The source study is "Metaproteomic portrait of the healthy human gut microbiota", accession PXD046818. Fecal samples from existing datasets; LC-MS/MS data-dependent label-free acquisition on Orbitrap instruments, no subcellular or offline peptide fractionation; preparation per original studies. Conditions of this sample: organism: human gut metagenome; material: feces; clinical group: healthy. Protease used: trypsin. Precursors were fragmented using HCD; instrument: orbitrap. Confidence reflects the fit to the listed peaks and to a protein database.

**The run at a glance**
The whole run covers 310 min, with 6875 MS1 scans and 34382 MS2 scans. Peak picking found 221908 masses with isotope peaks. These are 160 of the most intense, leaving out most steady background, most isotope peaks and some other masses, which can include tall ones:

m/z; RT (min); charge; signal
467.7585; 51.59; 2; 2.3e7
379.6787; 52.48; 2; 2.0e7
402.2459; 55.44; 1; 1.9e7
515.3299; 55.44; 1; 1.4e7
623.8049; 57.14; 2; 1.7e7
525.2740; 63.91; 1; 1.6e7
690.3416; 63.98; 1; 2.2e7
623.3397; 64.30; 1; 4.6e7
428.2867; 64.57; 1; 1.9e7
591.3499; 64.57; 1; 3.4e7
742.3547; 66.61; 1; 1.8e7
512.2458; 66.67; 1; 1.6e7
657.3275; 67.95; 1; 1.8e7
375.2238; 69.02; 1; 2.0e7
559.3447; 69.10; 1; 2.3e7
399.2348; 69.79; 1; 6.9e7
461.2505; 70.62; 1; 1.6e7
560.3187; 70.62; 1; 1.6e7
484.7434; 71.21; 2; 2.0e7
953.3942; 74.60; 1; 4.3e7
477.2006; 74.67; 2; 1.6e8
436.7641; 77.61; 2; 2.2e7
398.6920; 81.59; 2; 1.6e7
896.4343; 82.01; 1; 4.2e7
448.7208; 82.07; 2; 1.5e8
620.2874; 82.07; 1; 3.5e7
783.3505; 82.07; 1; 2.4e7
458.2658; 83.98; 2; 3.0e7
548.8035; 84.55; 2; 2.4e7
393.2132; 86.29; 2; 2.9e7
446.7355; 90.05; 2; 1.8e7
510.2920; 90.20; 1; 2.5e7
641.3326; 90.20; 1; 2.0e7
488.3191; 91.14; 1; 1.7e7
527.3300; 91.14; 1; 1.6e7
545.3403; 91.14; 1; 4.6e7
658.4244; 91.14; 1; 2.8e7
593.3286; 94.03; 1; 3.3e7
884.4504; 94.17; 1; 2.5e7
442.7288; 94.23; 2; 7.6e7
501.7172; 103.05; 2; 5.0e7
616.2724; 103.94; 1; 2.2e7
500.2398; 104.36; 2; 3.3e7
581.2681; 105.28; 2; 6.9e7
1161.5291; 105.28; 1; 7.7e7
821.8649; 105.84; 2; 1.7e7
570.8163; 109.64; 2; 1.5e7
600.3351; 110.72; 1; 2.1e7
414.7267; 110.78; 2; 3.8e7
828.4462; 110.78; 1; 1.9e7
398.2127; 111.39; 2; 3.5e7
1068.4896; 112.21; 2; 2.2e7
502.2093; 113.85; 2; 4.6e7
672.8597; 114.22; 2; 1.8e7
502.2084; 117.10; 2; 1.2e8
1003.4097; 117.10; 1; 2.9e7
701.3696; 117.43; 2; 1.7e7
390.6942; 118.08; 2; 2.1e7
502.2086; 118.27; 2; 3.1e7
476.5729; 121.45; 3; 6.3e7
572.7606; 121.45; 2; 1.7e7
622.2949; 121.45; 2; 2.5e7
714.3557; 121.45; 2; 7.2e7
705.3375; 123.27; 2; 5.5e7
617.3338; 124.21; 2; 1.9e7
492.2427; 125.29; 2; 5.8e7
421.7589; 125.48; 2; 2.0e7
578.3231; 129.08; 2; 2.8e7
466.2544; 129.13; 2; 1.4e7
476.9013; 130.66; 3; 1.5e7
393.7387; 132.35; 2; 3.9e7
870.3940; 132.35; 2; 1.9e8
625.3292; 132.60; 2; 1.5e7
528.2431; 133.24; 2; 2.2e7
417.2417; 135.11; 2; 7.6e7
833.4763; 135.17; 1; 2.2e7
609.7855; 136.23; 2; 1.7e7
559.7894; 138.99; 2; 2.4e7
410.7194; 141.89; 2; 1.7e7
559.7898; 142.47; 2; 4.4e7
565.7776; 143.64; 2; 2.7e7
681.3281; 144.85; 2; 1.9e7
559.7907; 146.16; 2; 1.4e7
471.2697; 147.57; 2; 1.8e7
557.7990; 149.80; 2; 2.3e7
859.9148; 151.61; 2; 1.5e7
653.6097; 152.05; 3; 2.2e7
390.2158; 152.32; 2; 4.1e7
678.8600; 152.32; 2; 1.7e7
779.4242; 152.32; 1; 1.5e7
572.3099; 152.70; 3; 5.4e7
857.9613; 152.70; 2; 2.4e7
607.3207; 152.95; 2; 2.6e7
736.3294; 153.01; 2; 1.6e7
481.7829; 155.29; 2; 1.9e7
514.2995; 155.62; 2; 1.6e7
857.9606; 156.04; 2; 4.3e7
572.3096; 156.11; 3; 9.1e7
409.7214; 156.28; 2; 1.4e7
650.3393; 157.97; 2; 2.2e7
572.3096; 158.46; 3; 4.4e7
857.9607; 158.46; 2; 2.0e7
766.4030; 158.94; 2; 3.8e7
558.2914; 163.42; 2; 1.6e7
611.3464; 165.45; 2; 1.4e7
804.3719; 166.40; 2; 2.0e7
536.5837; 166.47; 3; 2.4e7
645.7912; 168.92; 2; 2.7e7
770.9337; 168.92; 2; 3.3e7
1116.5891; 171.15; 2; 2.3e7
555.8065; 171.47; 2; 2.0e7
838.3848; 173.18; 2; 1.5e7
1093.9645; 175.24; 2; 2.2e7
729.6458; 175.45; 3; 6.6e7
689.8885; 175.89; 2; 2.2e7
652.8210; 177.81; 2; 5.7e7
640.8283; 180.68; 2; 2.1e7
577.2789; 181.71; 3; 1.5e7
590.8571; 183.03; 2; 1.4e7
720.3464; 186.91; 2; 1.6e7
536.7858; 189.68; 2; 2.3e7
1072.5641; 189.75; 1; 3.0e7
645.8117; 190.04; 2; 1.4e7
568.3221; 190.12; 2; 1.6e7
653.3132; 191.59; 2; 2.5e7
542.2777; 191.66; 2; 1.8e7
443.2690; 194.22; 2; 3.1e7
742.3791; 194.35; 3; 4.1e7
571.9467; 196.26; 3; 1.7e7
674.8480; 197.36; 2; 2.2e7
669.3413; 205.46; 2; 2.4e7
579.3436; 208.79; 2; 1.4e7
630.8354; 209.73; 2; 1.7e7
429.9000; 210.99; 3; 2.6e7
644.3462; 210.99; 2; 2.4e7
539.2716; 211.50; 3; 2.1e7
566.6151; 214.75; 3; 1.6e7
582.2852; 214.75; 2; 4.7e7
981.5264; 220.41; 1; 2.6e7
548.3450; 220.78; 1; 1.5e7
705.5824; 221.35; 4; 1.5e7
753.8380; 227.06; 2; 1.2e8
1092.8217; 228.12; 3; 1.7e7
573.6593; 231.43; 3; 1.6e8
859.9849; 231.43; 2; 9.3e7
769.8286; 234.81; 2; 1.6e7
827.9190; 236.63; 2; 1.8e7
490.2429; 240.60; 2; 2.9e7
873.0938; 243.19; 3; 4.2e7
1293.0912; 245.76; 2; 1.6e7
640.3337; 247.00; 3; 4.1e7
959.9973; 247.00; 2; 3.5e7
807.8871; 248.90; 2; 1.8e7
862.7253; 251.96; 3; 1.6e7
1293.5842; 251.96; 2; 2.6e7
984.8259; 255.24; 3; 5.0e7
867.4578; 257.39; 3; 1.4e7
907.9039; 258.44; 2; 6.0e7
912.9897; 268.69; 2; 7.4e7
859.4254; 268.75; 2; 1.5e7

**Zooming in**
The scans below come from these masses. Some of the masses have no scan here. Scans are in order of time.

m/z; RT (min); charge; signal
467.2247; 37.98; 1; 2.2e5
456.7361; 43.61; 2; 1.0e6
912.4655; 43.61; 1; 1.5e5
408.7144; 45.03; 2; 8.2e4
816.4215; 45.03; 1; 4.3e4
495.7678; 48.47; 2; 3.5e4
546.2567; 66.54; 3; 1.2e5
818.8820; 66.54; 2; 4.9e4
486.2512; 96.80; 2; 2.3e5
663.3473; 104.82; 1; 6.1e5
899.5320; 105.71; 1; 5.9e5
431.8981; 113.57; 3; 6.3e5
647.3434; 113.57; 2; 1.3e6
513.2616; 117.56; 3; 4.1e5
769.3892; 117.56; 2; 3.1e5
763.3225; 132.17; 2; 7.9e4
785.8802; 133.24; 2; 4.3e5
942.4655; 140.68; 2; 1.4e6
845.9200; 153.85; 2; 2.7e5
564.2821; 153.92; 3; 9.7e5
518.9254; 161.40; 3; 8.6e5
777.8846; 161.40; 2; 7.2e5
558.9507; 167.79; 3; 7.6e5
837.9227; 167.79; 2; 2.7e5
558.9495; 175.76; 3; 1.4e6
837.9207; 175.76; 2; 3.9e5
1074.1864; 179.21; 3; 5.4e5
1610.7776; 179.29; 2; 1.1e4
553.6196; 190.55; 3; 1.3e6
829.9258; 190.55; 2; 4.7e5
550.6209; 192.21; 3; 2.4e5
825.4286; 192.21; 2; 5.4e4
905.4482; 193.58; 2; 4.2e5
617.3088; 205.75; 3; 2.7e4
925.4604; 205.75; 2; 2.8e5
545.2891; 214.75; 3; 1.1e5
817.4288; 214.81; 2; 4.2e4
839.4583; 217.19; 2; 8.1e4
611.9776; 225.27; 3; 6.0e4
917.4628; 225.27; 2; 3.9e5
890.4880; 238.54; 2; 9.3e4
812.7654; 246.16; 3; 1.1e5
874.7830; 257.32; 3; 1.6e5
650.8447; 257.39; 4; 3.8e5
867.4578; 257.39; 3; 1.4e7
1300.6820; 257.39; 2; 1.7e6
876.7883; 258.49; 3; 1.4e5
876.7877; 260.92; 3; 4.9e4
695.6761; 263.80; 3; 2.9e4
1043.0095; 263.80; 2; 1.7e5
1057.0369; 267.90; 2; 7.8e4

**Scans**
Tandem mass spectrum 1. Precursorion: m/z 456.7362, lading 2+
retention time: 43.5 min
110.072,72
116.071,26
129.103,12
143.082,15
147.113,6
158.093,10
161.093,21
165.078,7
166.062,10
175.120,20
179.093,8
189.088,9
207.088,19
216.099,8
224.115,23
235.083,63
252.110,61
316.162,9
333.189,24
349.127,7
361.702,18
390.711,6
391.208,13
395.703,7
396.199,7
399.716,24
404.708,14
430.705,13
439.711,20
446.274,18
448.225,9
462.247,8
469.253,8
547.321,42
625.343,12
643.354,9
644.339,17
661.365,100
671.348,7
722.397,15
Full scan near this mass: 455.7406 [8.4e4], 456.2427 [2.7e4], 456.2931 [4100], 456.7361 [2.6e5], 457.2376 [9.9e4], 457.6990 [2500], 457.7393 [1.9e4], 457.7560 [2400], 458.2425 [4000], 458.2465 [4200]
Sequence: NHNTIGTR (almost certain)
Peak labels: 661.37 (y6), 110.07 (H immonium), 235.08 (b2-NH3), 252.11 (b2), 547.32 (y5), 399.72 (y7^2), 333.19 (y3), 224.12 (a2), 175.12 (y1), 446.27 (y4), 644.34 (y6-NH3), 158.09 (y1-NH3), 643.35 (y6-H2O), 448.23 (precursor-NH3^2), 316.16 (y3-NH3), 216.10 (NT internal), 349.13 (b3-NH3), 390.71 (y7-H2O^2)

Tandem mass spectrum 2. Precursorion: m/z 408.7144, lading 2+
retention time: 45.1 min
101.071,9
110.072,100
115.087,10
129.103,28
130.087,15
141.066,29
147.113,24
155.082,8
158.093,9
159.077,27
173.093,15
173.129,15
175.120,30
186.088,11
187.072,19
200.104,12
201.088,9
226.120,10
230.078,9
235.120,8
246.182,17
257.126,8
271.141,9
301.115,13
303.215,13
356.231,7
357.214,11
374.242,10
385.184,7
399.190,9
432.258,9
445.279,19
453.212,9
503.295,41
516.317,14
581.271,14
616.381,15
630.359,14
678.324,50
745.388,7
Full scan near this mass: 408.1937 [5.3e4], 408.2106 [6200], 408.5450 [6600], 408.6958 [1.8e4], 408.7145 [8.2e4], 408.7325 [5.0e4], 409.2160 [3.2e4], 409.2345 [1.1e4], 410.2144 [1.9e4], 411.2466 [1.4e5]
Sequence: ADNAAQVK (almost certain)
Peak labels: 129.10 (y1-H2O), 159.08 (a2), 147.11 (y1), 187.07 (b2), 445.28 (y4), 246.18 (y2), 130.09 (y1-NH3), 516.32 (y5), 630.36 (y6), 301.12 (b3), 357.21 (y3-NH3), 374.24 (y3), 271.14 (AAQ internal), 101.07 (Q immonium), 257.13 (NAA internal), 356.23 (y3-H2O), 745.39 (y7), 385.18 (NAAQ internal)

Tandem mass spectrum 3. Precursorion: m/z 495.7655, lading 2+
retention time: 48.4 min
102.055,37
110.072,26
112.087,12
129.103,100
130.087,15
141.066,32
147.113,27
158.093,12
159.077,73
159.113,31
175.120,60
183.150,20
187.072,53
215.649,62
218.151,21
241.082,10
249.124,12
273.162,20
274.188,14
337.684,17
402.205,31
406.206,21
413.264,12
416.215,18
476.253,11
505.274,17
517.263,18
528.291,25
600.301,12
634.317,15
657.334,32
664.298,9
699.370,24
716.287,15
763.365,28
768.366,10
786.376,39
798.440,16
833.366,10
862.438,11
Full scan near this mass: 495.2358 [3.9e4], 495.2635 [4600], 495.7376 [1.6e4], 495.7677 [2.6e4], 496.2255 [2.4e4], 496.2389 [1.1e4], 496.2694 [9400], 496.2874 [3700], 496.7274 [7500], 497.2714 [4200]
Sequence: KVVM(ox)TGPS(fo)K (less likely)
Peak labels: 129.10 (y1-H2O), 763.37 (y7), 147.11 (y1), 699.37 (y7-CH4SO), 517.26 (y5), 416.22 (y4), 798.44 (y8-CH4SO), 130.09 (y1-NH3), 600.30 (y6-CH4SO), 862.44 (y8), 664.30 (y6)

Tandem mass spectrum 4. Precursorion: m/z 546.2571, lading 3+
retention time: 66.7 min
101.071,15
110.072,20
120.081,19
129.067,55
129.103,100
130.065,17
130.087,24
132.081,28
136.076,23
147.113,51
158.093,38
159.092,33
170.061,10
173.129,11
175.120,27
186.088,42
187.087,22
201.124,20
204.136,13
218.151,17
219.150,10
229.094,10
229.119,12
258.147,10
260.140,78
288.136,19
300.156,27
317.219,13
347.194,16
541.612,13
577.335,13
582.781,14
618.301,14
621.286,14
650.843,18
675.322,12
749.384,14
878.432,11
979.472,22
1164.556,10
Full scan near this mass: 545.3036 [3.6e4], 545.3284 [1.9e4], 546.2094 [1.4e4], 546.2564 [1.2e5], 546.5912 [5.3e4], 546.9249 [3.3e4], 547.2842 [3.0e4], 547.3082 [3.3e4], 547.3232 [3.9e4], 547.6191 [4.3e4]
Sequence: TWNAGQTEKDNSSAK (almost certain)
Peak labels: 129.10 (y1-H2O), 260.14 (a2), 147.11 (y1), 159.09 (W immonium), 130.09 (y1-NH3), 979.47 (y9), 201.12 (y2-NH3), 288.14 (b2), 218.15 (y2), 101.07 (Q immonium), 582.78 (y11^2), 749.38 (y7), 618.30 (y12^2), 621.29 (y6), 675.32 (y13^2), 878.43 (y8), 1164.56 (y11)

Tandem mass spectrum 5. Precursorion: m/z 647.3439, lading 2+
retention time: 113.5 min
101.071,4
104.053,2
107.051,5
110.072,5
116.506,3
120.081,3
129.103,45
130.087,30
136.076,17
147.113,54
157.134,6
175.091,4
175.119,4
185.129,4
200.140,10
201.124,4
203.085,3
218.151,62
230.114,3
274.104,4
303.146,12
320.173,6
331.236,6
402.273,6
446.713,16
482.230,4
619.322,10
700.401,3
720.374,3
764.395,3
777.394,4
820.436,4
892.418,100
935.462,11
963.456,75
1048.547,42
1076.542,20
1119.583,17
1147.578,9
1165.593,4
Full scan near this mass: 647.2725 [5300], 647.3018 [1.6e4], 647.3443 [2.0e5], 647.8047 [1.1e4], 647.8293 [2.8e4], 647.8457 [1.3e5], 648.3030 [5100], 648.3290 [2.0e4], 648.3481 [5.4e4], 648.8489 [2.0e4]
Sequence: YRLGETGDAIAK (almost certain)
Peak labels: 892.42 (b8), 963.46 (b9), 218.15 (y2), 147.11 (y1), 129.10 (y1-H2O), 1048.55 (a10), 130.09 (y1-NH3), 1076.54 (b10), 1119.58 (a11), 136.08 (Y immonium), 446.71 (b8^2), 303.15 (b2-NH3), 935.46 (a9), 619.32 (b5), 200.14 (y2-H2O), 1147.58 (b11), 402.27 (y4), 331.24 (y3), 320.17 (b2), 157.13 (AI-CO internal), 777.39 (b7), 274.10 (TGD internal), 201.12 (y2-NH3), 185.13 (AI internal), 482.23 (b9^2), 720.37 (b6)

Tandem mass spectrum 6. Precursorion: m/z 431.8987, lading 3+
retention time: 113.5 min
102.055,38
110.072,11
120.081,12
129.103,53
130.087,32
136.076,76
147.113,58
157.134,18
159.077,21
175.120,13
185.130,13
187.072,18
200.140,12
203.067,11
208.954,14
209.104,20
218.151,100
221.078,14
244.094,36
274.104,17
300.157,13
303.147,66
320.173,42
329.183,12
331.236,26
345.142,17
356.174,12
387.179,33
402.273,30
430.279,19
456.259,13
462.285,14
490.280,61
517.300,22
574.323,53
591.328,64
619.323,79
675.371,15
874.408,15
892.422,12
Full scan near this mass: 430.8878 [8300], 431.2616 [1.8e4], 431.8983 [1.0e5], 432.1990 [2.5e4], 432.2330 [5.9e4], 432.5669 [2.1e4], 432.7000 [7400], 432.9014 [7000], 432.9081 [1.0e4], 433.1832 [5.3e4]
Same neutral mass as scan 5, at another charge and at about the same time. The peaks in common include scan 5's b2, b5, b8, y1, y2, y3 and y4.
Sequence: YRLGETGDAIAK (almost certain)
Peak labels: 218.15 (y2), 619.32 (b5), 136.08 (Y immonium), 303.15 (b2-NH3), 591.33 (a5), 490.28 (b4), 147.11 (y1), 574.32 (y6), 129.10 (y1-H2O), 320.17 (b2), 102.06 (E immonium), 244.09 (GDA internal), 130.09 (y1-NH3), 402.27 (y4), 331.24 (y3), 517.30 (y5), 159.08 (TG internal), 157.13 (AI-CO internal), 187.07 (GE internal), 345.14 (GETG internal), 274.10 (TGD internal), 675.37 (y7), 874.41 (b8-H2O), 462.29 (a4), 185.13 (AI internal), 300.16 (LGE internal), 456.26 (RLGE internal), 200.14 (y2-H2O), 892.42 (b8), 329.18 (y7-H2O^2)

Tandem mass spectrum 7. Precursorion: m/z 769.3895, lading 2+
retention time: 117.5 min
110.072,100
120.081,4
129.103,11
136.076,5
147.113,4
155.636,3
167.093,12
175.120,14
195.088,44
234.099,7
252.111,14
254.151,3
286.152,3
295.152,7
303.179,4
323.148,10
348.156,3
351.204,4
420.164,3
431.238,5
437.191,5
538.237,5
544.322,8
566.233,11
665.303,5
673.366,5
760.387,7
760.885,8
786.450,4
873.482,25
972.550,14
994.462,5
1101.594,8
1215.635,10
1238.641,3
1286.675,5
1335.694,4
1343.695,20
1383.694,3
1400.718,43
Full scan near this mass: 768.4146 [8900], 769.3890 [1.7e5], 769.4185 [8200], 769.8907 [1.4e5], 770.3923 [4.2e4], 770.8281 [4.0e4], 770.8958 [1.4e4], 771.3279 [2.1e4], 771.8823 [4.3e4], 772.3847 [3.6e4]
Sequence: HGGANEVSLEIQQR (almost certain)
Peak labels: 110.07 (H immonium), 195.09 (b2), 1400.72 (y13), 873.48 (y7), 1343.70 (y12), 972.55 (y8), 252.11 (b3), 175.12 (y1), 167.09 (a2), 566.23 (b6), 323.15 (b4), 1215.64 (y10), 544.32 (y4), 1101.59 (y9), 760.89 (precursor-NH3^2), 295.15 (a4), 234.10 (b3-H2O), 760.39 (precursor-H2O^2), 1286.68 (y11), 673.37 (y5), 437.19 (b5), 665.30 (b7), 431.24 (y3), 538.24 (a6), 994.46 (b10), 786.45 (y6), 303.18 (y2), 286.15 (y2-NH3), 1383.69 (y13-NH3), 420.16 (b5-NH3)

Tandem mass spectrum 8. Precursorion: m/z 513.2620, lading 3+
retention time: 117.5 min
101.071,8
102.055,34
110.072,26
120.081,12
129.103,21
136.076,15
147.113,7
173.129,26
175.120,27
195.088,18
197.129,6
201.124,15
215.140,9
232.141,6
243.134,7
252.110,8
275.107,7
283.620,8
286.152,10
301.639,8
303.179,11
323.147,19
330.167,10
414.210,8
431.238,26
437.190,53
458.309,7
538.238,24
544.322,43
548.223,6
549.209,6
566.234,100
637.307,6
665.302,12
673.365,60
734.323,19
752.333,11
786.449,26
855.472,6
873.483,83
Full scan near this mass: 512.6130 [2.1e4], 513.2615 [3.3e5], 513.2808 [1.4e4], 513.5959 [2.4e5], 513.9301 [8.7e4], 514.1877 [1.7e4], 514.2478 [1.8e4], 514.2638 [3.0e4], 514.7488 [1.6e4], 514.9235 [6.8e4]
The same neutral mass as scan 7, at another charge and at about the same time. Recurring here: that scan's b7, y1, y2, y3, y4, y5, y6 and y7.
Sequence: HGGANEVSLEIQQR (almost certain)
Peak labels: 566.23 (b6), 873.48 (y7), 673.37 (y5), 437.19 (b5), 544.32 (y4), 102.06 (E immonium), 175.12 (y1), 110.07 (H immonium), 173.13 (SL-CO internal), 786.45 (y6), 431.24 (y3), 538.24 (a6), 323.15 (b4), 734.32 (b8-H2O), 195.09 (b2), 201.12 (SL internal), 665.30 (b7), 303.18 (y2), 752.33 (b8), 330.17 (SLE internal), 286.15 (y2-NH3), 215.14 (LE-CO internal), 414.21 (y3-NH3), 101.07 (Q immonium), 252.11 (b3), 283.62 (b6^2), 275.11 (b6-NH3^2), 243.13 (LE internal), 549.21 (b6-NH3), 855.47 (y7-H2O), 548.22 (b6-H2O), 637.31 (a7)

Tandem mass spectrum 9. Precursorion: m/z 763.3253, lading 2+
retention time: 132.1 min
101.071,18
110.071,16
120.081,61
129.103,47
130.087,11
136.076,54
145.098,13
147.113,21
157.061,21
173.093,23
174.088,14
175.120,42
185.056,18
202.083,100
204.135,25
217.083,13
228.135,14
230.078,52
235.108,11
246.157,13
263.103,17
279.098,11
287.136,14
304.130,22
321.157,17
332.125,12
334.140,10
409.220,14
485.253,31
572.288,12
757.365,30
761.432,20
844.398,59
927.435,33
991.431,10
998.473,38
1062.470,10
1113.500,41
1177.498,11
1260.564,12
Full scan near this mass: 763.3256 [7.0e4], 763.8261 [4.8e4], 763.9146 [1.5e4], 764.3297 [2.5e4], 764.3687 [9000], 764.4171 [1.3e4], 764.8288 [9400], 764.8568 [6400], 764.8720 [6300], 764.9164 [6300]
Sequence: SNFDAM(ox)SGQYYAR (almost certain)
Peak labels: 202.08 (b2), 120.08 (F immonium), 844.40 (y7), 136.08 (Y immonium), 175.12 (y1), 1113.50 (y10-CH4SO), 998.47 (y9-CH4SO), 927.44 (y8-CH4SO), 757.37 (y6), 101.07 (Q immonium), 185.06 (b2-NH3), 263.10 (FD internal), 321.16 (a3), 174.09 (a2), 409.22 (y3), 246.16 (y2), 1260.56 (y11-CH4SO), 572.29 (y4), 332.13 (b3-NH3), 1177.50 (y10), 235.11 (YA internal), 334.14 (FDA internal), 1062.47 (y9), 991.43 (y8)

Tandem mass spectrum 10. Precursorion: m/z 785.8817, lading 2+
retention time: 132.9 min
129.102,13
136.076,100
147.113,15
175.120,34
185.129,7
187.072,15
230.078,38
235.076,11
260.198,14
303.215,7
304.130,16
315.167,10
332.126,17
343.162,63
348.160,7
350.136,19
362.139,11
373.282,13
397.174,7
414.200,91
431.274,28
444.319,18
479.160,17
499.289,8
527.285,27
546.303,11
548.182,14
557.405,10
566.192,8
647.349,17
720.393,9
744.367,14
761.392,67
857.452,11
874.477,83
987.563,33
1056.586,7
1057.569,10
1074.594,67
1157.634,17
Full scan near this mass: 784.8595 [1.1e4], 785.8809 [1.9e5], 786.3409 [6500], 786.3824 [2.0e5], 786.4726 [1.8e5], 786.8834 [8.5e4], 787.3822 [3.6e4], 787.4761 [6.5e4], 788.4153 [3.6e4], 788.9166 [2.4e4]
Sequence: EGYM(ox)SLLNTDQKR (almost certain)
Peak labels: 136.08 (Y immonium), 874.48 (y7), 761.39 (y6), 1074.59 (y9), 175.12 (y1), 987.56 (y8), 431.27 (y3), 350.14 (b3), 647.35 (y5), 332.13 (b3-H2O), 1157.63 (y10-CH4SO), 479.16 (b4-H2O), 187.07 (b2), 744.37 (y6-NH3), 546.30 (y4), 857.45 (y7-NH3), 235.08 (M(ox)S internal), 1057.57 (y9-NH3), 566.19 (b5-H2O), 303.22 (y2), 348.16 (M(ox)SL internal), 1056.59 (y9-H2O)

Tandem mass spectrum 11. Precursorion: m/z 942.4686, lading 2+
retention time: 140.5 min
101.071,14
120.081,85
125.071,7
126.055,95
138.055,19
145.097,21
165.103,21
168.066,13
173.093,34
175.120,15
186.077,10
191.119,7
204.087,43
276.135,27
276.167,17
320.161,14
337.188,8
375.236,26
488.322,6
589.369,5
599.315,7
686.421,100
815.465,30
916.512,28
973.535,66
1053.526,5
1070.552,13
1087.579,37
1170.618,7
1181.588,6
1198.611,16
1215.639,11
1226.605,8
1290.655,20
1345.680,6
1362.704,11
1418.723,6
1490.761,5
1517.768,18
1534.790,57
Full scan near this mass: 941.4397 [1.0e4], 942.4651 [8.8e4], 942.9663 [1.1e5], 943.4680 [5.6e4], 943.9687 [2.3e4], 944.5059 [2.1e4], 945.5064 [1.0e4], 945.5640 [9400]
Sequence: no peptide assigned

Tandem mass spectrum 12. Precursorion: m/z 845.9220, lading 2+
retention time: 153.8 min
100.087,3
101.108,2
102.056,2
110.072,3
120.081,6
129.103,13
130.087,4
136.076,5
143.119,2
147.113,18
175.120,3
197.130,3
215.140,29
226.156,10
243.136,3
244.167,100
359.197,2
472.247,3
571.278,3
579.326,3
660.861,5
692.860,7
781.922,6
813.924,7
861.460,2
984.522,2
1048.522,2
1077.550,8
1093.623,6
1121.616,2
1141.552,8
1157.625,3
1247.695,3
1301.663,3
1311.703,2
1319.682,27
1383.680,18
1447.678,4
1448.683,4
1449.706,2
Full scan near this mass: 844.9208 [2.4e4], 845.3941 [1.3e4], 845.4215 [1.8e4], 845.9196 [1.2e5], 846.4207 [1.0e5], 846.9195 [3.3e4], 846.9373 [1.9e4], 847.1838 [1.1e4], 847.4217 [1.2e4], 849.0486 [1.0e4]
Sequence: EIPM(ox)RPGQLFM(ox)DPK (highly likely)
Peak labels: 244.17 (y2), 215.14 (a2), 1383.68 (b12-CH4SO), 147.11 (y1), 129.10 (y1-H2O), 226.16 (y2-H2O), 813.92 (precursor-CH4SO^2), 120.08 (F immonium), 1448.68 (b12+i), 130.09 (y1-NH3), 1447.68 (b12), 243.14 (b2), 579.33 (b5-CH4SO), 861.46 (b8-CH4SO), 1048.52 (y9), 359.20 (y3), 1121.62 (b10-CH4SO), 101.11 (K immonium), 984.52 (y9-CH4SO), 102.06 (a1)

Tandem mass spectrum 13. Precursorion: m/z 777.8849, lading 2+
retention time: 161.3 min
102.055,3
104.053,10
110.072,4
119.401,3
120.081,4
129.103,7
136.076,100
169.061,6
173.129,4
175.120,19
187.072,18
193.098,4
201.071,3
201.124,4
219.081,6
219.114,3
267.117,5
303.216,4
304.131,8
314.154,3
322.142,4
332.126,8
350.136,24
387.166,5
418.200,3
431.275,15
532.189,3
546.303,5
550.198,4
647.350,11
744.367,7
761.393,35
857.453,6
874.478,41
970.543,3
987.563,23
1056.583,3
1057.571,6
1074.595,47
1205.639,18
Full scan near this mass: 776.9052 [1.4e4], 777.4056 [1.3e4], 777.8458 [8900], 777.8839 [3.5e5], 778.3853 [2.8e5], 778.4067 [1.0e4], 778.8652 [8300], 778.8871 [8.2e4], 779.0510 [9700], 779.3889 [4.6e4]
Compared with scan 10, this peptide measures about 15.99 Da lighter. Recurring here: scan 10's y2, y3, y4, y5, y6, y7, y8 and y9.
Sequence: EGYMSLLNTDQKR (almost certain)
Peak labels: 136.08 (Y immonium), 1074.60 (y9), 874.48 (y7), 761.39 (y6), 350.14 (b3), 987.56 (y8), 175.12 (y1), 187.07 (b2), 1205.64 (y10), 431.28 (y3), 647.35 (y5), 104.05 (M immonium), 332.13 (b3-H2O), 744.37 (y6-NH3), 857.45 (y7-NH3), 1057.57 (y9-NH3), 169.06 (b2-H2O), 219.08 (MS internal), 546.30 (y4), 173.13 (SL-CO internal), 550.20 (b5-H2O), 201.12 (SL internal), 303.22 (y2), 322.14 (a3), 201.07 (MS-H2O internal), 970.54 (y8-NH3), 1056.58 (y9-H2O), 102.06 (a1)

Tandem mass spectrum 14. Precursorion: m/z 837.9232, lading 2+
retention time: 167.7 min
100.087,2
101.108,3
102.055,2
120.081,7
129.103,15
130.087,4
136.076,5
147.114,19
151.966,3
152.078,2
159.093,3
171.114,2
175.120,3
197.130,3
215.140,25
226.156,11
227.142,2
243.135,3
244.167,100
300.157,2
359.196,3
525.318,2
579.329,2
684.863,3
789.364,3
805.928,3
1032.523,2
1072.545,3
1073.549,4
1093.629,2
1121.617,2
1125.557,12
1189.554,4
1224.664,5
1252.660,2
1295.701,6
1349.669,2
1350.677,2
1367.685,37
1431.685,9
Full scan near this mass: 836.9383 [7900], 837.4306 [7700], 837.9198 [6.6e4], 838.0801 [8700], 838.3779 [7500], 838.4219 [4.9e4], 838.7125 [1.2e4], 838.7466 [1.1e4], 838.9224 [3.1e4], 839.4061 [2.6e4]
Compared with scan 12, this peptide measures about 16.00 Da lighter. The peaks in common include that scan's b2, y1, y2 and y3. Shifted by that mass: scan 12's b12 to 1431.69, y9 to 1032.52.
Sequence: EIPM(ox)RPGQLFMDPK (highly likely)
Peak labels: 244.17 (y2), 1367.69 (b12-CH4SO), 215.14 (a2), 147.11 (y1), 129.10 (y1-H2O), 226.16 (y2-H2O), 1431.69 (b12), 120.08 (F immonium), 130.09 (y1-NH3), 805.93 (precursor-CH4SO^2), 359.20 (y3), 243.14 (b2), 101.11 (K immonium), 1252.66 (b11-CH4SO), 102.06 (a1), 579.33 (b5-CH4SO), 1121.62 (b10-CH4SO), 1032.52 (y9), 227.14 (y2-NH3)

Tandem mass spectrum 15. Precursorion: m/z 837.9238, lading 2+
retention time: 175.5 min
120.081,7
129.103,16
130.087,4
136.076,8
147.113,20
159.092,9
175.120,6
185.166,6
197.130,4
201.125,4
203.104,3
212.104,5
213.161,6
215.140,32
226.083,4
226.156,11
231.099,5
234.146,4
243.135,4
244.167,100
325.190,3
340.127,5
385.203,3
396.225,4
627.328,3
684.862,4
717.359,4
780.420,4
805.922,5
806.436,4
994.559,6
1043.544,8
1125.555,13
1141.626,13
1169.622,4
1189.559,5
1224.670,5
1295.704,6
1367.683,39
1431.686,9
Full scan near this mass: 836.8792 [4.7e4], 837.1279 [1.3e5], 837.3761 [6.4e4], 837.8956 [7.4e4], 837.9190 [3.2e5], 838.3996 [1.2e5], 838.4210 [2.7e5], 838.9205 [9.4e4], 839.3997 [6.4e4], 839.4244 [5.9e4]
Same precursor as scan 14, but 8 min later. A modification may sit on another residue here, which would move the fragments between the two sites. Shared peaks include that scan's b2, b12, y1 and y2.
Sequence: EIPMRPGQLFM(ox)DPK (highly likely)
Peak labels: 244.17 (y2), 1367.68 (b12-CH4SO), 215.14 (a2), 147.11 (y1), 129.10 (y1-H2O), 1141.63 (a10), 226.16 (y2-H2O), 1431.69 (b12), 120.08 (F immonium), 805.92 (precursor-CH4SO^2), 1169.62 (b10), 130.09 (y1-NH3), 396.23 (PGQL internal), 243.14 (b2), 385.20 (PMR internal), 627.33 (b5)

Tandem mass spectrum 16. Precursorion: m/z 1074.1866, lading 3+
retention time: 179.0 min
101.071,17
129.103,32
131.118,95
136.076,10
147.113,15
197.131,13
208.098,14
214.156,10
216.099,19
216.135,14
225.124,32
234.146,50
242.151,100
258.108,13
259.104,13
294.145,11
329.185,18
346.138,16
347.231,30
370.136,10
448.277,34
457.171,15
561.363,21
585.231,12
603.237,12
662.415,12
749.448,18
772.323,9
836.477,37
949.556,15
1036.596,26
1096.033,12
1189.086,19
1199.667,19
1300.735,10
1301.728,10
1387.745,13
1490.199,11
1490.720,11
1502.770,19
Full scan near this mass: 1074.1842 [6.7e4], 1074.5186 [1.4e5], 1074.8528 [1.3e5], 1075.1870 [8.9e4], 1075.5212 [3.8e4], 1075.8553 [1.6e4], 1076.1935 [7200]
Sequence: LQSGNSQESVTEQDSKDSTYSLSSTLTLSK (almost certain)
Peak labels: 242.15 (b2), 234.15 (y2), 836.48 (y8), 448.28 (y4), 129.10 (y1-H2O), 225.12 (b2-NH3), 347.23 (y3), 1036.60 (y10), 561.36 (y5), 1199.67 (y11), 1502.77 (y14), 216.10 (QS internal), 1189.09 (y22^2), 329.19 (b3), 749.45 (y7), 101.07 (Q immonium), 346.14 (SGNS internal), 147.11 (y1), 949.56 (y9), 216.14 (y2-H2O), 259.10 (SGN internal), 258.11 (QE internal), 1387.75 (y13), 1096.03 (y20^2), 662.42 (y6), 1490.20 (y28^2), 214.16 (a2), 136.08 (Y immonium)

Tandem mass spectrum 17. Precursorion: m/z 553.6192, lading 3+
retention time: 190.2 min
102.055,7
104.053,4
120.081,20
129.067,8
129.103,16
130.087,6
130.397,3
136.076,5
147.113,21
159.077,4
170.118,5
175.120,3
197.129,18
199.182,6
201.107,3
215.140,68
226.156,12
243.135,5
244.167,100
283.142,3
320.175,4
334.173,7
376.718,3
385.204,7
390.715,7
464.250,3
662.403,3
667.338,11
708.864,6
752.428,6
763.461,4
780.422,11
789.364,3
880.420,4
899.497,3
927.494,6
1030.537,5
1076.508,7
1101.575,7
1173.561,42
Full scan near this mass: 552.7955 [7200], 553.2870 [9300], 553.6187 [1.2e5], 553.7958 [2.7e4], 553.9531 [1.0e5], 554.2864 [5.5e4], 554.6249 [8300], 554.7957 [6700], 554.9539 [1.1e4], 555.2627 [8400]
Against scan 14, the neutral mass is about 16.00 Da lighter. The peaks in common include that scan's b2, y1 and y2.
Sequence: EIPMRPGQLFMDPK (about even)
Peak labels: 244.17 (y2), 215.14 (a2), 147.11 (y1), 120.08 (F immonium), 129.10 (y1-H2O), 226.16 (y2-H2O), 667.34 (PMRPGQ internal), 385.20 (PMR internal), 102.06 (a1), 708.86 (y12^2), 130.09 (y1-NH3), 243.14 (b2), 104.05 (M immonium), 283.14 (PGQ internal)

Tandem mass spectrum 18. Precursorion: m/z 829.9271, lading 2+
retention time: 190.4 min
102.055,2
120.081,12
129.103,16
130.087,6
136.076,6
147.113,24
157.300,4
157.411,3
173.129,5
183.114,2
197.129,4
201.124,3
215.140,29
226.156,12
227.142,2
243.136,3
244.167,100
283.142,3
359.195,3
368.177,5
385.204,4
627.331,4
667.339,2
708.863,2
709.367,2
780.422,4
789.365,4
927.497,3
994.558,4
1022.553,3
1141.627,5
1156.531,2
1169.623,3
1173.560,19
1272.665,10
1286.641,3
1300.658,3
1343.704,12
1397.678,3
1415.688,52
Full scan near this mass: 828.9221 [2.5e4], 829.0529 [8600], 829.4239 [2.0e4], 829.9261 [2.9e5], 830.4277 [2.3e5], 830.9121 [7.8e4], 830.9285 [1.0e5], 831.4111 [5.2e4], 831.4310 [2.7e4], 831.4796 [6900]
Relative to scan 14, this peptide measures about 15.99 Da lighter. The peaks in common include scan 14's b2, y1, y2 and y3. Shifted by that mass: that scan's b12 to 1415.69.
Sequence: EIPMRPGQLFMDPK (almost certain)
Peak labels: 244.17 (y2), 1415.69 (b12), 215.14 (a2), 147.11 (y1), 129.10 (y1-H2O), 226.16 (y2-H2O), 120.08 (F immonium), 1272.67 (a11), 130.09 (y1-NH3), 1141.63 (a10), 994.56 (a9), 627.33 (b5), 385.20 (PMR internal), 1169.62 (b10), 283.14 (PGQ internal), 243.14 (b2), 1022.55 (b9), 1300.66 (b11), 1397.68 (b12-H2O), 359.20 (y3), 102.06 (a1), 709.37 (y12^2+i), 708.86 (y12^2), 667.34 (PMRPGQ internal), 227.14 (y2-NH3)

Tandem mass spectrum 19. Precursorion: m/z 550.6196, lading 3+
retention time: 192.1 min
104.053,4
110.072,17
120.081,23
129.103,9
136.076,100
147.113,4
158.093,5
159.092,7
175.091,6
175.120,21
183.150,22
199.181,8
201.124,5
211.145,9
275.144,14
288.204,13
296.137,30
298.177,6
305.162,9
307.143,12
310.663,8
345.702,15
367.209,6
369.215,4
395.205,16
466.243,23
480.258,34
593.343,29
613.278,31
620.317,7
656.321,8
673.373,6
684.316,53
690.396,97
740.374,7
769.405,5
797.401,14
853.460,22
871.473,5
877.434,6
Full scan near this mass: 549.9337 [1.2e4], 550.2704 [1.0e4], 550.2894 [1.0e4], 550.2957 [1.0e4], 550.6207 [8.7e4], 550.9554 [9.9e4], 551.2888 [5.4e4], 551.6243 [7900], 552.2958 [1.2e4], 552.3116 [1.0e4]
Sequence: SAHVAM(ox)ALYPLSAFR (almost certain)
Peak labels: 136.08 (Y immonium), 690.40 (y6), 684.32 (b7), 480.26 (y4), 613.28 (b6), 296.14 (b3), 593.34 (y5), 120.08 (F immonium), 466.24 (b5), 853.46 (y7), 183.15 (PL-CO internal), 175.12 (y1), 110.07 (H immonium), 395.21 (b4), 345.70 (y6^2), 797.40 (b8), 307.14 (b6^2), 211.15 (PL internal), 305.16 (y2-NH3), 656.32 (a7), 620.32 (b12-H2O^2), 298.18 (PLS internal), 367.21 (a4), 673.37 (y6-NH3), 201.12 (LS internal), 769.41 (a8), 158.09 (y1-NH3), 104.05 (M immonium), 369.22 (PLSA internal)

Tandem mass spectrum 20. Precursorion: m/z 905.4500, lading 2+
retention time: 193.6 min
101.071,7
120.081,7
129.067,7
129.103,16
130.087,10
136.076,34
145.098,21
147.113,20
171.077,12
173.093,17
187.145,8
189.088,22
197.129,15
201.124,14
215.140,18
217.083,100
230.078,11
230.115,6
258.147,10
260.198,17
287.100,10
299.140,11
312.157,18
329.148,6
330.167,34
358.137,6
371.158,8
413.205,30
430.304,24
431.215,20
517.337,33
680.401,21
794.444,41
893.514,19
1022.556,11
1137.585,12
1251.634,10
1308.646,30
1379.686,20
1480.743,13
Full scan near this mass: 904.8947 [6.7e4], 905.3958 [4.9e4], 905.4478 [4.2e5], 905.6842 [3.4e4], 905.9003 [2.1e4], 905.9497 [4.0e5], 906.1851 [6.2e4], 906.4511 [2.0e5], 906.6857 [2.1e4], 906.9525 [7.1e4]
Sequence: unknown

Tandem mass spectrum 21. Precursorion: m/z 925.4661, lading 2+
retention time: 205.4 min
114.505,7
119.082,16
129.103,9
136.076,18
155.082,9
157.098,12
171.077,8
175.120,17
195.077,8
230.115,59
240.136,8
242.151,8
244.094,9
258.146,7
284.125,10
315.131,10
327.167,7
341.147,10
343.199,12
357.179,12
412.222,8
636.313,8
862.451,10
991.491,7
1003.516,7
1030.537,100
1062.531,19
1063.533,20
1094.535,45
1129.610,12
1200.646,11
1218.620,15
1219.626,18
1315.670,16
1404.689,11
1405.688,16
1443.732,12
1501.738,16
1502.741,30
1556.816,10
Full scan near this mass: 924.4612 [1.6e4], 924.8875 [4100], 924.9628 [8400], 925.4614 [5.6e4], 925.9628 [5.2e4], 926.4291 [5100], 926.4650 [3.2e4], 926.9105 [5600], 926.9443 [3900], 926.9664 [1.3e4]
Sequence: TQLQDAVPM(ox)TLGQEFR (highly likely)
Peak labels: 1030.54 (y9-CH4SO), 230.12 (b2), 1094.54 (y9), 175.12 (y1), 1315.67 (y12-CH4SO), 343.20 (b3), 1443.73 (y13-CH4SO), 357.18 (LQD internal), 1129.61 (y10-CH4SO), 1200.65 (y11-CH4SO), 1556.82 (y14-CH4SO), 315.13 (QDA internal), 636.31 (y5)

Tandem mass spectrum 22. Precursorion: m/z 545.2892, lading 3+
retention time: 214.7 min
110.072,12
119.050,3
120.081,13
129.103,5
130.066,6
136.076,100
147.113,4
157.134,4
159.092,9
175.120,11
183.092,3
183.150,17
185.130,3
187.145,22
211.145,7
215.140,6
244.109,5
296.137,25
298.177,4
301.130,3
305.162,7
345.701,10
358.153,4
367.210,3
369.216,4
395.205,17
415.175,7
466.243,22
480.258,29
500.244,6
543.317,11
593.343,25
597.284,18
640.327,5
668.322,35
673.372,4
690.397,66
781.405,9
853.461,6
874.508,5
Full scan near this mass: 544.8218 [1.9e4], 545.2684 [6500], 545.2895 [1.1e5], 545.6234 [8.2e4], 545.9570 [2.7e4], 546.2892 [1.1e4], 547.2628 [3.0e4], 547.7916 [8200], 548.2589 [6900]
Against scan 19, this peptide measures about 15.99 Da lighter. The peaks in common include that scan's b4, b5, y1, y4, y5, y6, y6^2 and y7. Shifted by that mass: scan 19's b6 to 597.28, b7 to 668.32, b8 to 781.41.
Sequence: SAHVAMALYPLSAFR (almost certain)
Peak labels: 136.08 (Y immonium), 690.40 (y6), 668.32 (b7), 480.26 (y4), 593.34 (y5), 296.14 (b3), 466.24 (b5), 597.28 (b6), 183.15 (PL-CO internal), 395.21 (b4), 120.08 (F immonium), 110.07 (H immonium), 175.12 (y1), 345.70 (y6^2), 781.41 (b8), 305.16 (y2-NH3), 211.15 (PL internal), 853.46 (y7), 640.33 (a7), 369.22 (PLSA internal), 673.37 (y6-NH3), 298.18 (PLS internal), 157.13 (AL-CO internal), 185.13 (AL internal), 367.21 (a4)

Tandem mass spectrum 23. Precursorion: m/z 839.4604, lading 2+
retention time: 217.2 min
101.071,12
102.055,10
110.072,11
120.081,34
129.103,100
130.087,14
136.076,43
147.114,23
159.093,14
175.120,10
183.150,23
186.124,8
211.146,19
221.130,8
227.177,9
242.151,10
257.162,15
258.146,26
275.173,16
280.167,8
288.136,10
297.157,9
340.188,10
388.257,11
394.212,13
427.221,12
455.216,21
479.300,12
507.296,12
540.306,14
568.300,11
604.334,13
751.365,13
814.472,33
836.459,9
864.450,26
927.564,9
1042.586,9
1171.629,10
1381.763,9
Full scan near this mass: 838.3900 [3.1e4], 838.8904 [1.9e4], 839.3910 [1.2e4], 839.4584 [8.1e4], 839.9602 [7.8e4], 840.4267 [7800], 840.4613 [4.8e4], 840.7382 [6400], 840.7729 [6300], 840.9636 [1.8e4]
Sequence: (pyro)-QGKPLEDLPLSELQK (almost certain)
Peak labels: 129.10 (y1-H2O), 814.47 (y7), 258.15 (y2-NH3), 864.45 (b8), 147.11 (y1), 455.22 (PLED internal), 275.17 (y2), 257.16 (y2-H2O), 130.09 (y1-NH3), 540.31 (PLSEL internal), 604.33 (y5), 751.37 (b7), 394.21 (b4), 427.22 (PLSE internal), 479.30 (a5), 507.30 (b5), 101.07 (Q immonium), 388.26 (y3), 568.30 (PLEDL internal), 340.19 (PLE internal), 102.06 (E immonium), 1171.63 (y10), 1381.76 (y12), 1042.59 (y9), 927.56 (y8), 297.16 (b3), 836.46 (a8)

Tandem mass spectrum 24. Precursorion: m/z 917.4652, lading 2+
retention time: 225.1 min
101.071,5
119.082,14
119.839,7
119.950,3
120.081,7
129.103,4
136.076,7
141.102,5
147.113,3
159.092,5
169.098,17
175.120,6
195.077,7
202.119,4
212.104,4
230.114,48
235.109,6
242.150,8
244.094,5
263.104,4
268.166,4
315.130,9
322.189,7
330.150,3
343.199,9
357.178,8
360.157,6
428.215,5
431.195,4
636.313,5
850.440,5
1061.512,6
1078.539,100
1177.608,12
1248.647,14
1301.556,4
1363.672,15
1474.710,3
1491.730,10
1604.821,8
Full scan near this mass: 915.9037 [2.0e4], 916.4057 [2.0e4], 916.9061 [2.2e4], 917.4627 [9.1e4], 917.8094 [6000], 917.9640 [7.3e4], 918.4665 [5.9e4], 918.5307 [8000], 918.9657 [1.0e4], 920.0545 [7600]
Against scan 21, this peptide measures about 16.00 Da lighter. Recurring here: scan 21's b2, b3, y1 and y5. Shifted by that mass: that scan's y9 to 1078.54.
Sequence: TQLQDAVPMTLGQEFR (almost certain)
Peak labels: 1078.54 (y9), 230.11 (b2), 1363.67 (y12), 1248.65 (y11), 1177.61 (y10), 1491.73 (y13), 315.13 (QDA internal), 343.20 (b3), 1604.82 (y14), 357.18 (LQD internal), 242.15 (QL internal), 322.19 (y2), 120.08 (F immonium), 175.12 (y1), 1061.51 (y9-NH3), 101.07 (Q immonium), 244.09 (QD internal), 428.22 (LQDA internal), 636.31 (y5), 850.44 (y7), 268.17 (AVP internal), 202.12 (a2), 212.10 (b2-H2O), 330.15 (PMT internal), 1474.71 (y13-NH3)

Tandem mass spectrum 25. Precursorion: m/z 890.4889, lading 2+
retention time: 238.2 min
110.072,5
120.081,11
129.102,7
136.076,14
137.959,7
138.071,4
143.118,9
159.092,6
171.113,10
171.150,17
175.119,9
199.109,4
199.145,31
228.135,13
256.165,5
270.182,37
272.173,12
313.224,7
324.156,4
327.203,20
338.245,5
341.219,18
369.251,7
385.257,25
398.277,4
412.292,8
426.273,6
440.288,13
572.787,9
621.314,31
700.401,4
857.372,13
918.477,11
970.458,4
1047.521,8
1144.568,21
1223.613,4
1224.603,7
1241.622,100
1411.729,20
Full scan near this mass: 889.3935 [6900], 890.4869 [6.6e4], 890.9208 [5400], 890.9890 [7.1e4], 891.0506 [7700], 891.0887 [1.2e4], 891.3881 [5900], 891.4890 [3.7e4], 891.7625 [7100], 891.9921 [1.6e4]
Sequence: VVAVGLPPEAM(ox)SLDIPR (highly likely); else VVAVGLPPESMSLDIPR (less likely)
Peak labels under the best match: 1241.62 (y11), 270.18 (b3), 621.31 (y11^2), 199.15 (b2), 385.26 (y3), 1144.57 (y10), 327.20 (VAVG internal), 1411.73 (y13), 341.22 (AVGL internal), 171.15 (a2), 228.14 (AVG internal), 272.17 (y2), 918.48 (y8), 171.11 (VA internal), 143.12 (VA-CO internal), 175.12 (y1), 572.79 (y10^2), 1047.52 (y9), 369.25 (b4), 1224.60 (y11-NH3), 426.27 (b5), 700.40 (y6), 324.16 (PPE internal), 398.28 (a5), 1223.61 (y11-H2O)

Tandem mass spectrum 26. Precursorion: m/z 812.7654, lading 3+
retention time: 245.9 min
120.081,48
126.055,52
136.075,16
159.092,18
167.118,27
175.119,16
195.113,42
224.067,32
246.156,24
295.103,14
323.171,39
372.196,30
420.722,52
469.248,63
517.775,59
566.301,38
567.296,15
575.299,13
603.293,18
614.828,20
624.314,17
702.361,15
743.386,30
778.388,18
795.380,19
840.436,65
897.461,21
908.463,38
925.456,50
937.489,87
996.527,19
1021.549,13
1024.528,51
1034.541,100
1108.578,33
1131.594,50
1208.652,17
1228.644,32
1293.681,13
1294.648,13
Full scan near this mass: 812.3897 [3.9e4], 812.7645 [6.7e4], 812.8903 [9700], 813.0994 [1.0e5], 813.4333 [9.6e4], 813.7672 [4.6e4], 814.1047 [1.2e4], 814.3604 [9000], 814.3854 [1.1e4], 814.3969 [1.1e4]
Sequence: LAPPQPFGPGFVPPPPPPPYGPGR (highly likely)
Peak labels: 1034.54 (y10), 937.49 (y9), 840.44 (y8), 469.25 (y9^2), 517.78 (y10^2), 420.72 (y8^2), 1131.59 (y11), 120.08 (F immonium), 195.11 (PP internal), 323.17 (PPQ internal), 908.46 (y18-NH3^2), 566.30 (y11^2), 1228.64 (y12), 372.20 (y7^2), 743.39 (y7), 167.12 (b2-H2O), 614.83 (y12^2), 603.29 (PFGPGF internal), 1208.65 (b12), 624.31 (PPQPFG internal), 175.12 (y1), 136.08 (Y immonium), 567.30 (PPQPF internal)

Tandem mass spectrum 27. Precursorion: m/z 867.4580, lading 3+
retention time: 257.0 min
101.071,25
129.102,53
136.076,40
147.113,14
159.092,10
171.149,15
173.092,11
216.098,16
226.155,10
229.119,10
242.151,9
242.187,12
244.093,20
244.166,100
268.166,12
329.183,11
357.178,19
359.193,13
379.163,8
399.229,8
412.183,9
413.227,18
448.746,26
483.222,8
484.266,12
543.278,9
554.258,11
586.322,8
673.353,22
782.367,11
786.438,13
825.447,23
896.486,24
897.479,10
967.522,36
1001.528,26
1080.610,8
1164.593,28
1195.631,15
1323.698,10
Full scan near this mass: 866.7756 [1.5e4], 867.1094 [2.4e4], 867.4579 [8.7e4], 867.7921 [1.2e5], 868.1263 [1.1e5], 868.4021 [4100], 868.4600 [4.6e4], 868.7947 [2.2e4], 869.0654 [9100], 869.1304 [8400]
Sequence: ATLKPEGQAALDQLYSQLSNLDPK (almost certain)
Peak labels: 244.17 (y2), 129.10 (y1-H2O), 136.08 (Y immonium), 967.52 (b10), 1164.59 (y10), 448.75 (b9^2), 1001.53 (y9), 101.07 (Q immonium), 896.49 (b9), 825.45 (b8), 673.35 (y6), 244.09 (DQ internal), 357.18 (LDQ internal), 413.23 (b8^2), 216.10 (SQ internal), 1195.63 (b12), 147.11 (y1), 359.19 (y3), 786.44 (y7), 484.27 (b10^2), 242.19 (LK internal), 268.17 (b3-H2O), 554.26 (PEGQAA internal), 329.18 (SQL internal), 173.09 (b2), 229.12 (LD internal), 226.16 (y2-H2O), 1323.70 (b13), 242.15 (QL internal), 412.18 (PEGQ internal), 379.16 (YSQ internal), 586.32 (y5), 483.22 (PEGQA internal), 1080.61 (b11)

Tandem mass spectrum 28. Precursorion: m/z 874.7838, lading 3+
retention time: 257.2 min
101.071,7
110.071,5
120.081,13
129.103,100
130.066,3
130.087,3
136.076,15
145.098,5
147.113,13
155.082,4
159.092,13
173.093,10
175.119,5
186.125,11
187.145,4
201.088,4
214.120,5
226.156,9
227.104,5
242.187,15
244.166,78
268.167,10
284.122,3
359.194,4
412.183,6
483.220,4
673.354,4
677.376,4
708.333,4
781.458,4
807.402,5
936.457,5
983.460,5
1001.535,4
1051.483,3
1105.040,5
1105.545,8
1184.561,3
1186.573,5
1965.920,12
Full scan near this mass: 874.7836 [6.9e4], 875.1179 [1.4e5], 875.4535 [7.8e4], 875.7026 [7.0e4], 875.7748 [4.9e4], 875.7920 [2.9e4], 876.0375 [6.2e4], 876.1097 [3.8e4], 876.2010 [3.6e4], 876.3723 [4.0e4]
Sequence: ATLKPEGQAALDQLYSQLSNLDPK with a sodium ion in place of a proton (+21.982 Da); the site is not settled (about even)
Peak labels: 129.10 (y1-H2O), 244.17 (y2), 136.08 (Y immonium), 147.11 (y1), 173.09 (b2), 268.17 (b3-H2O), 226.16 (y2-H2O), 1105.55 (y20^2+i), 101.07 (Q immonium), 412.18 (PEGQ internal), 1105.04 (y20^2), 145.10 (a2), 155.08 (b2-H2O), 1001.54 (y9), 483.22 (PEGQA internal), 359.19 (y3), 673.35 (y6), 130.09 (y1-NH3)

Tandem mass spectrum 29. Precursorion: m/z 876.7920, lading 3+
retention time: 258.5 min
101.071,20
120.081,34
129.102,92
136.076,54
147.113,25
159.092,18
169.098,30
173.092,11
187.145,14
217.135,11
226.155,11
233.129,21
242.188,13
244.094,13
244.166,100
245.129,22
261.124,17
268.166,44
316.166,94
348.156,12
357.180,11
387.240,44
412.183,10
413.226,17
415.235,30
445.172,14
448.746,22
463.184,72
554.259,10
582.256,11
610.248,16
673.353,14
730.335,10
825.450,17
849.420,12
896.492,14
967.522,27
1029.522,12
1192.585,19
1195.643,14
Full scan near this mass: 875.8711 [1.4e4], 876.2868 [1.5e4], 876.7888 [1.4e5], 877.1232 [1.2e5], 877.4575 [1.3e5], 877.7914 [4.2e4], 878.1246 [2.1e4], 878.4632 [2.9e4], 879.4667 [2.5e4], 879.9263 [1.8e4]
Sequence: ATLKPEGQAALDQLYS(fo)QLSNLDPK (less likely)
Peak labels: 244.17 (y2), 129.10 (y1-H2O), 136.08 (Y immonium), 268.17 (b3-H2O), 967.52 (b10), 147.11 (y1), 448.75 (b9^2), 101.07 (Q immonium), 1192.59 (y10), 825.45 (b8), 413.23 (b8^2), 1195.64 (b12), 896.49 (b9), 673.35 (y6), 1029.52 (y9), 849.42 (b16-NH3^2), 173.09 (b2), 357.18 (LDQ internal), 226.16 (y2-H2O), 554.26 (PEGQAA internal), 412.18 (PEGQ internal)

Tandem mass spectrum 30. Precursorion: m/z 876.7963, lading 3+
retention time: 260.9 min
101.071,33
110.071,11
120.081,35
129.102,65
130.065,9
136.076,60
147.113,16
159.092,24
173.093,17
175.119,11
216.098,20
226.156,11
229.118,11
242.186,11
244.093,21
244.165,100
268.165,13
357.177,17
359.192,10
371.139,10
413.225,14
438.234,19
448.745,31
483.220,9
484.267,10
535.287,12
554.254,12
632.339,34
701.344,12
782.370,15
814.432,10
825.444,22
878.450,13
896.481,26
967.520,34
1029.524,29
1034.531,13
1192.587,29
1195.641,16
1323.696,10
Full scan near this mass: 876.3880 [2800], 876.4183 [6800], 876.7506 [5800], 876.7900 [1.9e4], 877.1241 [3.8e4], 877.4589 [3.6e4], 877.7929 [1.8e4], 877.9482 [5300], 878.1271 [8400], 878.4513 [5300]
Compared with scan 27, this peptide measures about 28.01 Da heavier. Shared peaks include scan 27's b9^2, b10, b10^2, b12, b13, y1, y2 and y3. Shifted by that mass: that scan's y9 to 1029.52, y10 to 1192.59.
Sequence: ATLKPEGQAALDQLYSQLS(fo)NLDPK (highly likely)
Peak labels: 244.17 (y2), 129.10 (y1-H2O), 136.08 (Y immonium), 967.52 (b10), 101.07 (Q immonium), 448.75 (b9^2), 1029.52 (y9), 1192.59 (y10), 896.48 (b9), 825.44 (b8), 244.09 (DQ internal), 216.10 (SQ internal), 357.18 (LDQ internal), 173.09 (b2), 1195.64 (b12), 147.11 (y1), 413.23 (b8^2), 268.17 (b3-H2O), 554.25 (PEGQAA internal), 701.34 (y6), 229.12 (LD internal), 242.19 (LK internal), 226.16 (y2-H2O), 814.43 (y7), 359.19 (y3), 484.27 (b10^2), 1323.70 (b13), 483.22 (PEGQA internal)

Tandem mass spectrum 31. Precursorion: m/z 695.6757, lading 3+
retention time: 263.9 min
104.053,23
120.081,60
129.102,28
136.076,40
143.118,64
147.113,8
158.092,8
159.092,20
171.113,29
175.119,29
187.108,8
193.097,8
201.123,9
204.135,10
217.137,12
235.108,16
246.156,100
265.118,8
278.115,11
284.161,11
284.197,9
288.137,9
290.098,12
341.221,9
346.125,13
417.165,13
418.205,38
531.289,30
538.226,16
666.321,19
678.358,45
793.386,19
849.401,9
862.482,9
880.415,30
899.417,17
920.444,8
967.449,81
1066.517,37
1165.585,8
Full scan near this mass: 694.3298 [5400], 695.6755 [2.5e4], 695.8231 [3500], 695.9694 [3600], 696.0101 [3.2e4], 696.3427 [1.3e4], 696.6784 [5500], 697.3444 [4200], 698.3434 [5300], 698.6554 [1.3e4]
Sequence: GILGYTEDAVVSSDFLGDAR (almost certain)
Peak labels: 246.16 (y2), 967.45 (y9), 143.12 (a2), 120.08 (F immonium), 678.36 (y6), 136.08 (Y immonium), 418.21 (y4), 1066.52 (y10), 531.29 (y5), 880.42 (y8), 175.12 (y1), 171.11 (b2), 793.39 (y7), 346.13 (TED internal), 417.17 (TEDA internal), 290.10 (SSD internal), 284.20 (b3), 849.40 (b8), 341.22 (b4), 158.09 (y1-NH3), 920.44 (b9), 187.11 (VS internal), 1165.59 (y11), 265.12 (YT internal)

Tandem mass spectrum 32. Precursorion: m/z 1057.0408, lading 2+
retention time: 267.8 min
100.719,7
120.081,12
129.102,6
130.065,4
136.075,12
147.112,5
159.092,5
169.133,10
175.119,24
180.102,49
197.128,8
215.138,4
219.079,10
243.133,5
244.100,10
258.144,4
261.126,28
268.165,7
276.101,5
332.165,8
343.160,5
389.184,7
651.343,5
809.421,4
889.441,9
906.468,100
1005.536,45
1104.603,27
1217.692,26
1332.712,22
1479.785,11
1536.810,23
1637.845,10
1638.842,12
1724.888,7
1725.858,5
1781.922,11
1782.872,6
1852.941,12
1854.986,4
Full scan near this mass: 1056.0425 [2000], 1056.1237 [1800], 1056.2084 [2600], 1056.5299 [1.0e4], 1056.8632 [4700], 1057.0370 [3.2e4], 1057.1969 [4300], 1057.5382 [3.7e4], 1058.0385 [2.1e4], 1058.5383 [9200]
Sequence: LM(ox)AGSTGFDLVVPSASFLER (almost certain)
Peak labels: 906.47 (y8), 1005.54 (y9), 261.13 (b2), 1104.60 (y10), 1217.69 (y11), 175.12 (y1), 1536.81 (y14), 1332.71 (y12), 1638.84 (y15+i), 120.08 (F immonium), 1852.94 (y18), 1479.79 (y13), 1781.92 (y17), 219.08 (M(ox)A internal), 1637.85 (y15), 889.44 (y8-NH3), 332.17 (b3), 197.13 (b2-CH4SO), 1724.89 (y16), 389.18 (b4), 268.17 (b3-CH4SO), 651.34 (y5), 243.13 (LE internal), 276.10 (M(ox)AG internal), 343.16 (PSAS internal), 809.42 (y7), 215.14 (LE-CO internal)

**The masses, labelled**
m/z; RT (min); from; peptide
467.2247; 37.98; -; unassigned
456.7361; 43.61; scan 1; NHNTIGTR
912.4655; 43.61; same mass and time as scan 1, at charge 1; NHNTIGTR
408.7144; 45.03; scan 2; ADNAAQVK
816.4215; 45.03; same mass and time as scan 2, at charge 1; ADNAAQVK
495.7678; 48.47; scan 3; KVVM(ox)TGPS(fo)K (only a guess)
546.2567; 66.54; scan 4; TWNAGQTEKDNSSAK
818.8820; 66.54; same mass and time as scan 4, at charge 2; TWNAGQTEKDNSSAK
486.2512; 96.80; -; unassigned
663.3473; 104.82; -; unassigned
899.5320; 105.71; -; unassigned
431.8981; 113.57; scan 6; YRLGETGDAIAK
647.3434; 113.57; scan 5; YRLGETGDAIAK
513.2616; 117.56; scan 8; HGGANEVSLEIQQR
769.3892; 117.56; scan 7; HGGANEVSLEIQQR
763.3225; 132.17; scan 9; SNFDAM(ox)SGQYYAR
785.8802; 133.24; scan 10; EGYM(ox)SLLNTDQKR
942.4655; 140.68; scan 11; unassigned
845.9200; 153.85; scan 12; EIPM(ox)RPGQLFM(ox)DPK
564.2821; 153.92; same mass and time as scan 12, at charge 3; EIPM(ox)RPGQLFM(ox)DPK
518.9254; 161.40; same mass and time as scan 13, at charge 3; EGYMSLLNTDQKR
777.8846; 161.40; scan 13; EGYMSLLNTDQKR
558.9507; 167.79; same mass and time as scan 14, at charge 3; EIPM(ox)RPGQLFMDPK
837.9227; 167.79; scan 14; EIPM(ox)RPGQLFMDPK
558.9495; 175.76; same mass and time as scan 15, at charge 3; EIPMRPGQLFM(ox)DPK
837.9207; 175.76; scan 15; EIPMRPGQLFM(ox)DPK
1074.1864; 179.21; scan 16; LQSGNSQESVTEQDSKDSTYSLSSTLTLSK
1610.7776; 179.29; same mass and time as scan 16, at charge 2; LQSGNSQESVTEQDSKDSTYSLSSTLTLSK
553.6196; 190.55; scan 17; EIPMRPGQLFMDPK (uncertain)
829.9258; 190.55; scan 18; EIPMRPGQLFMDPK
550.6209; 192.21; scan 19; SAHVAM(ox)ALYPLSAFR
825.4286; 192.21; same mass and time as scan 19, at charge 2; SAHVAM(ox)ALYPLSAFR
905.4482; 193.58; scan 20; unassigned
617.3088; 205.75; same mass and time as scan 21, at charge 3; TQLQDAVPM(ox)TLGQEFR
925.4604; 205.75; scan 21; TQLQDAVPM(ox)TLGQEFR
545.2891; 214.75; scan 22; SAHVAMALYPLSAFR
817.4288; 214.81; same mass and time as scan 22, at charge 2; SAHVAMALYPLSAFR
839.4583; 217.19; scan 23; (pyro)-QGKPLEDLPLSELQK
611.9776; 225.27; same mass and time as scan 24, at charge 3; TQLQDAVPMTLGQEFR
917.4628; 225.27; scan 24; TQLQDAVPMTLGQEFR
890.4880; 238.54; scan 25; VVAVGLPPEAM(ox)SLDIPR
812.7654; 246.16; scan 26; LAPPQPFGPGFVPPPPPPPYGPGR
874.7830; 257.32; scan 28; ATLKPEGQAALDQLYSQLSNLDPK, carrying a sodium ion in place of a proton (+21.982 Da) at an undetermined site (only a guess)
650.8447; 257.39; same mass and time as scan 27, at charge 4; ATLKPEGQAALDQLYSQLSNLDPK
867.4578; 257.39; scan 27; ATLKPEGQAALDQLYSQLSNLDPK
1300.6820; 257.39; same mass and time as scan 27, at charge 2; ATLKPEGQAALDQLYSQLSNLDPK
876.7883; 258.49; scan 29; ATLKPEGQAALDQLYS(fo)QLSNLDPK (only a guess)
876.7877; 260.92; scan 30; ATLKPEGQAALDQLYSQLS(fo)NLDPK
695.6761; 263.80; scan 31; GILGYTEDAVVSSDFLGDAR
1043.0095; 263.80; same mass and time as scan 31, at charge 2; GILGYTEDAVVSSDFLGDAR
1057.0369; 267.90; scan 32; LM(ox)AGSTGFDLVVPSASFLER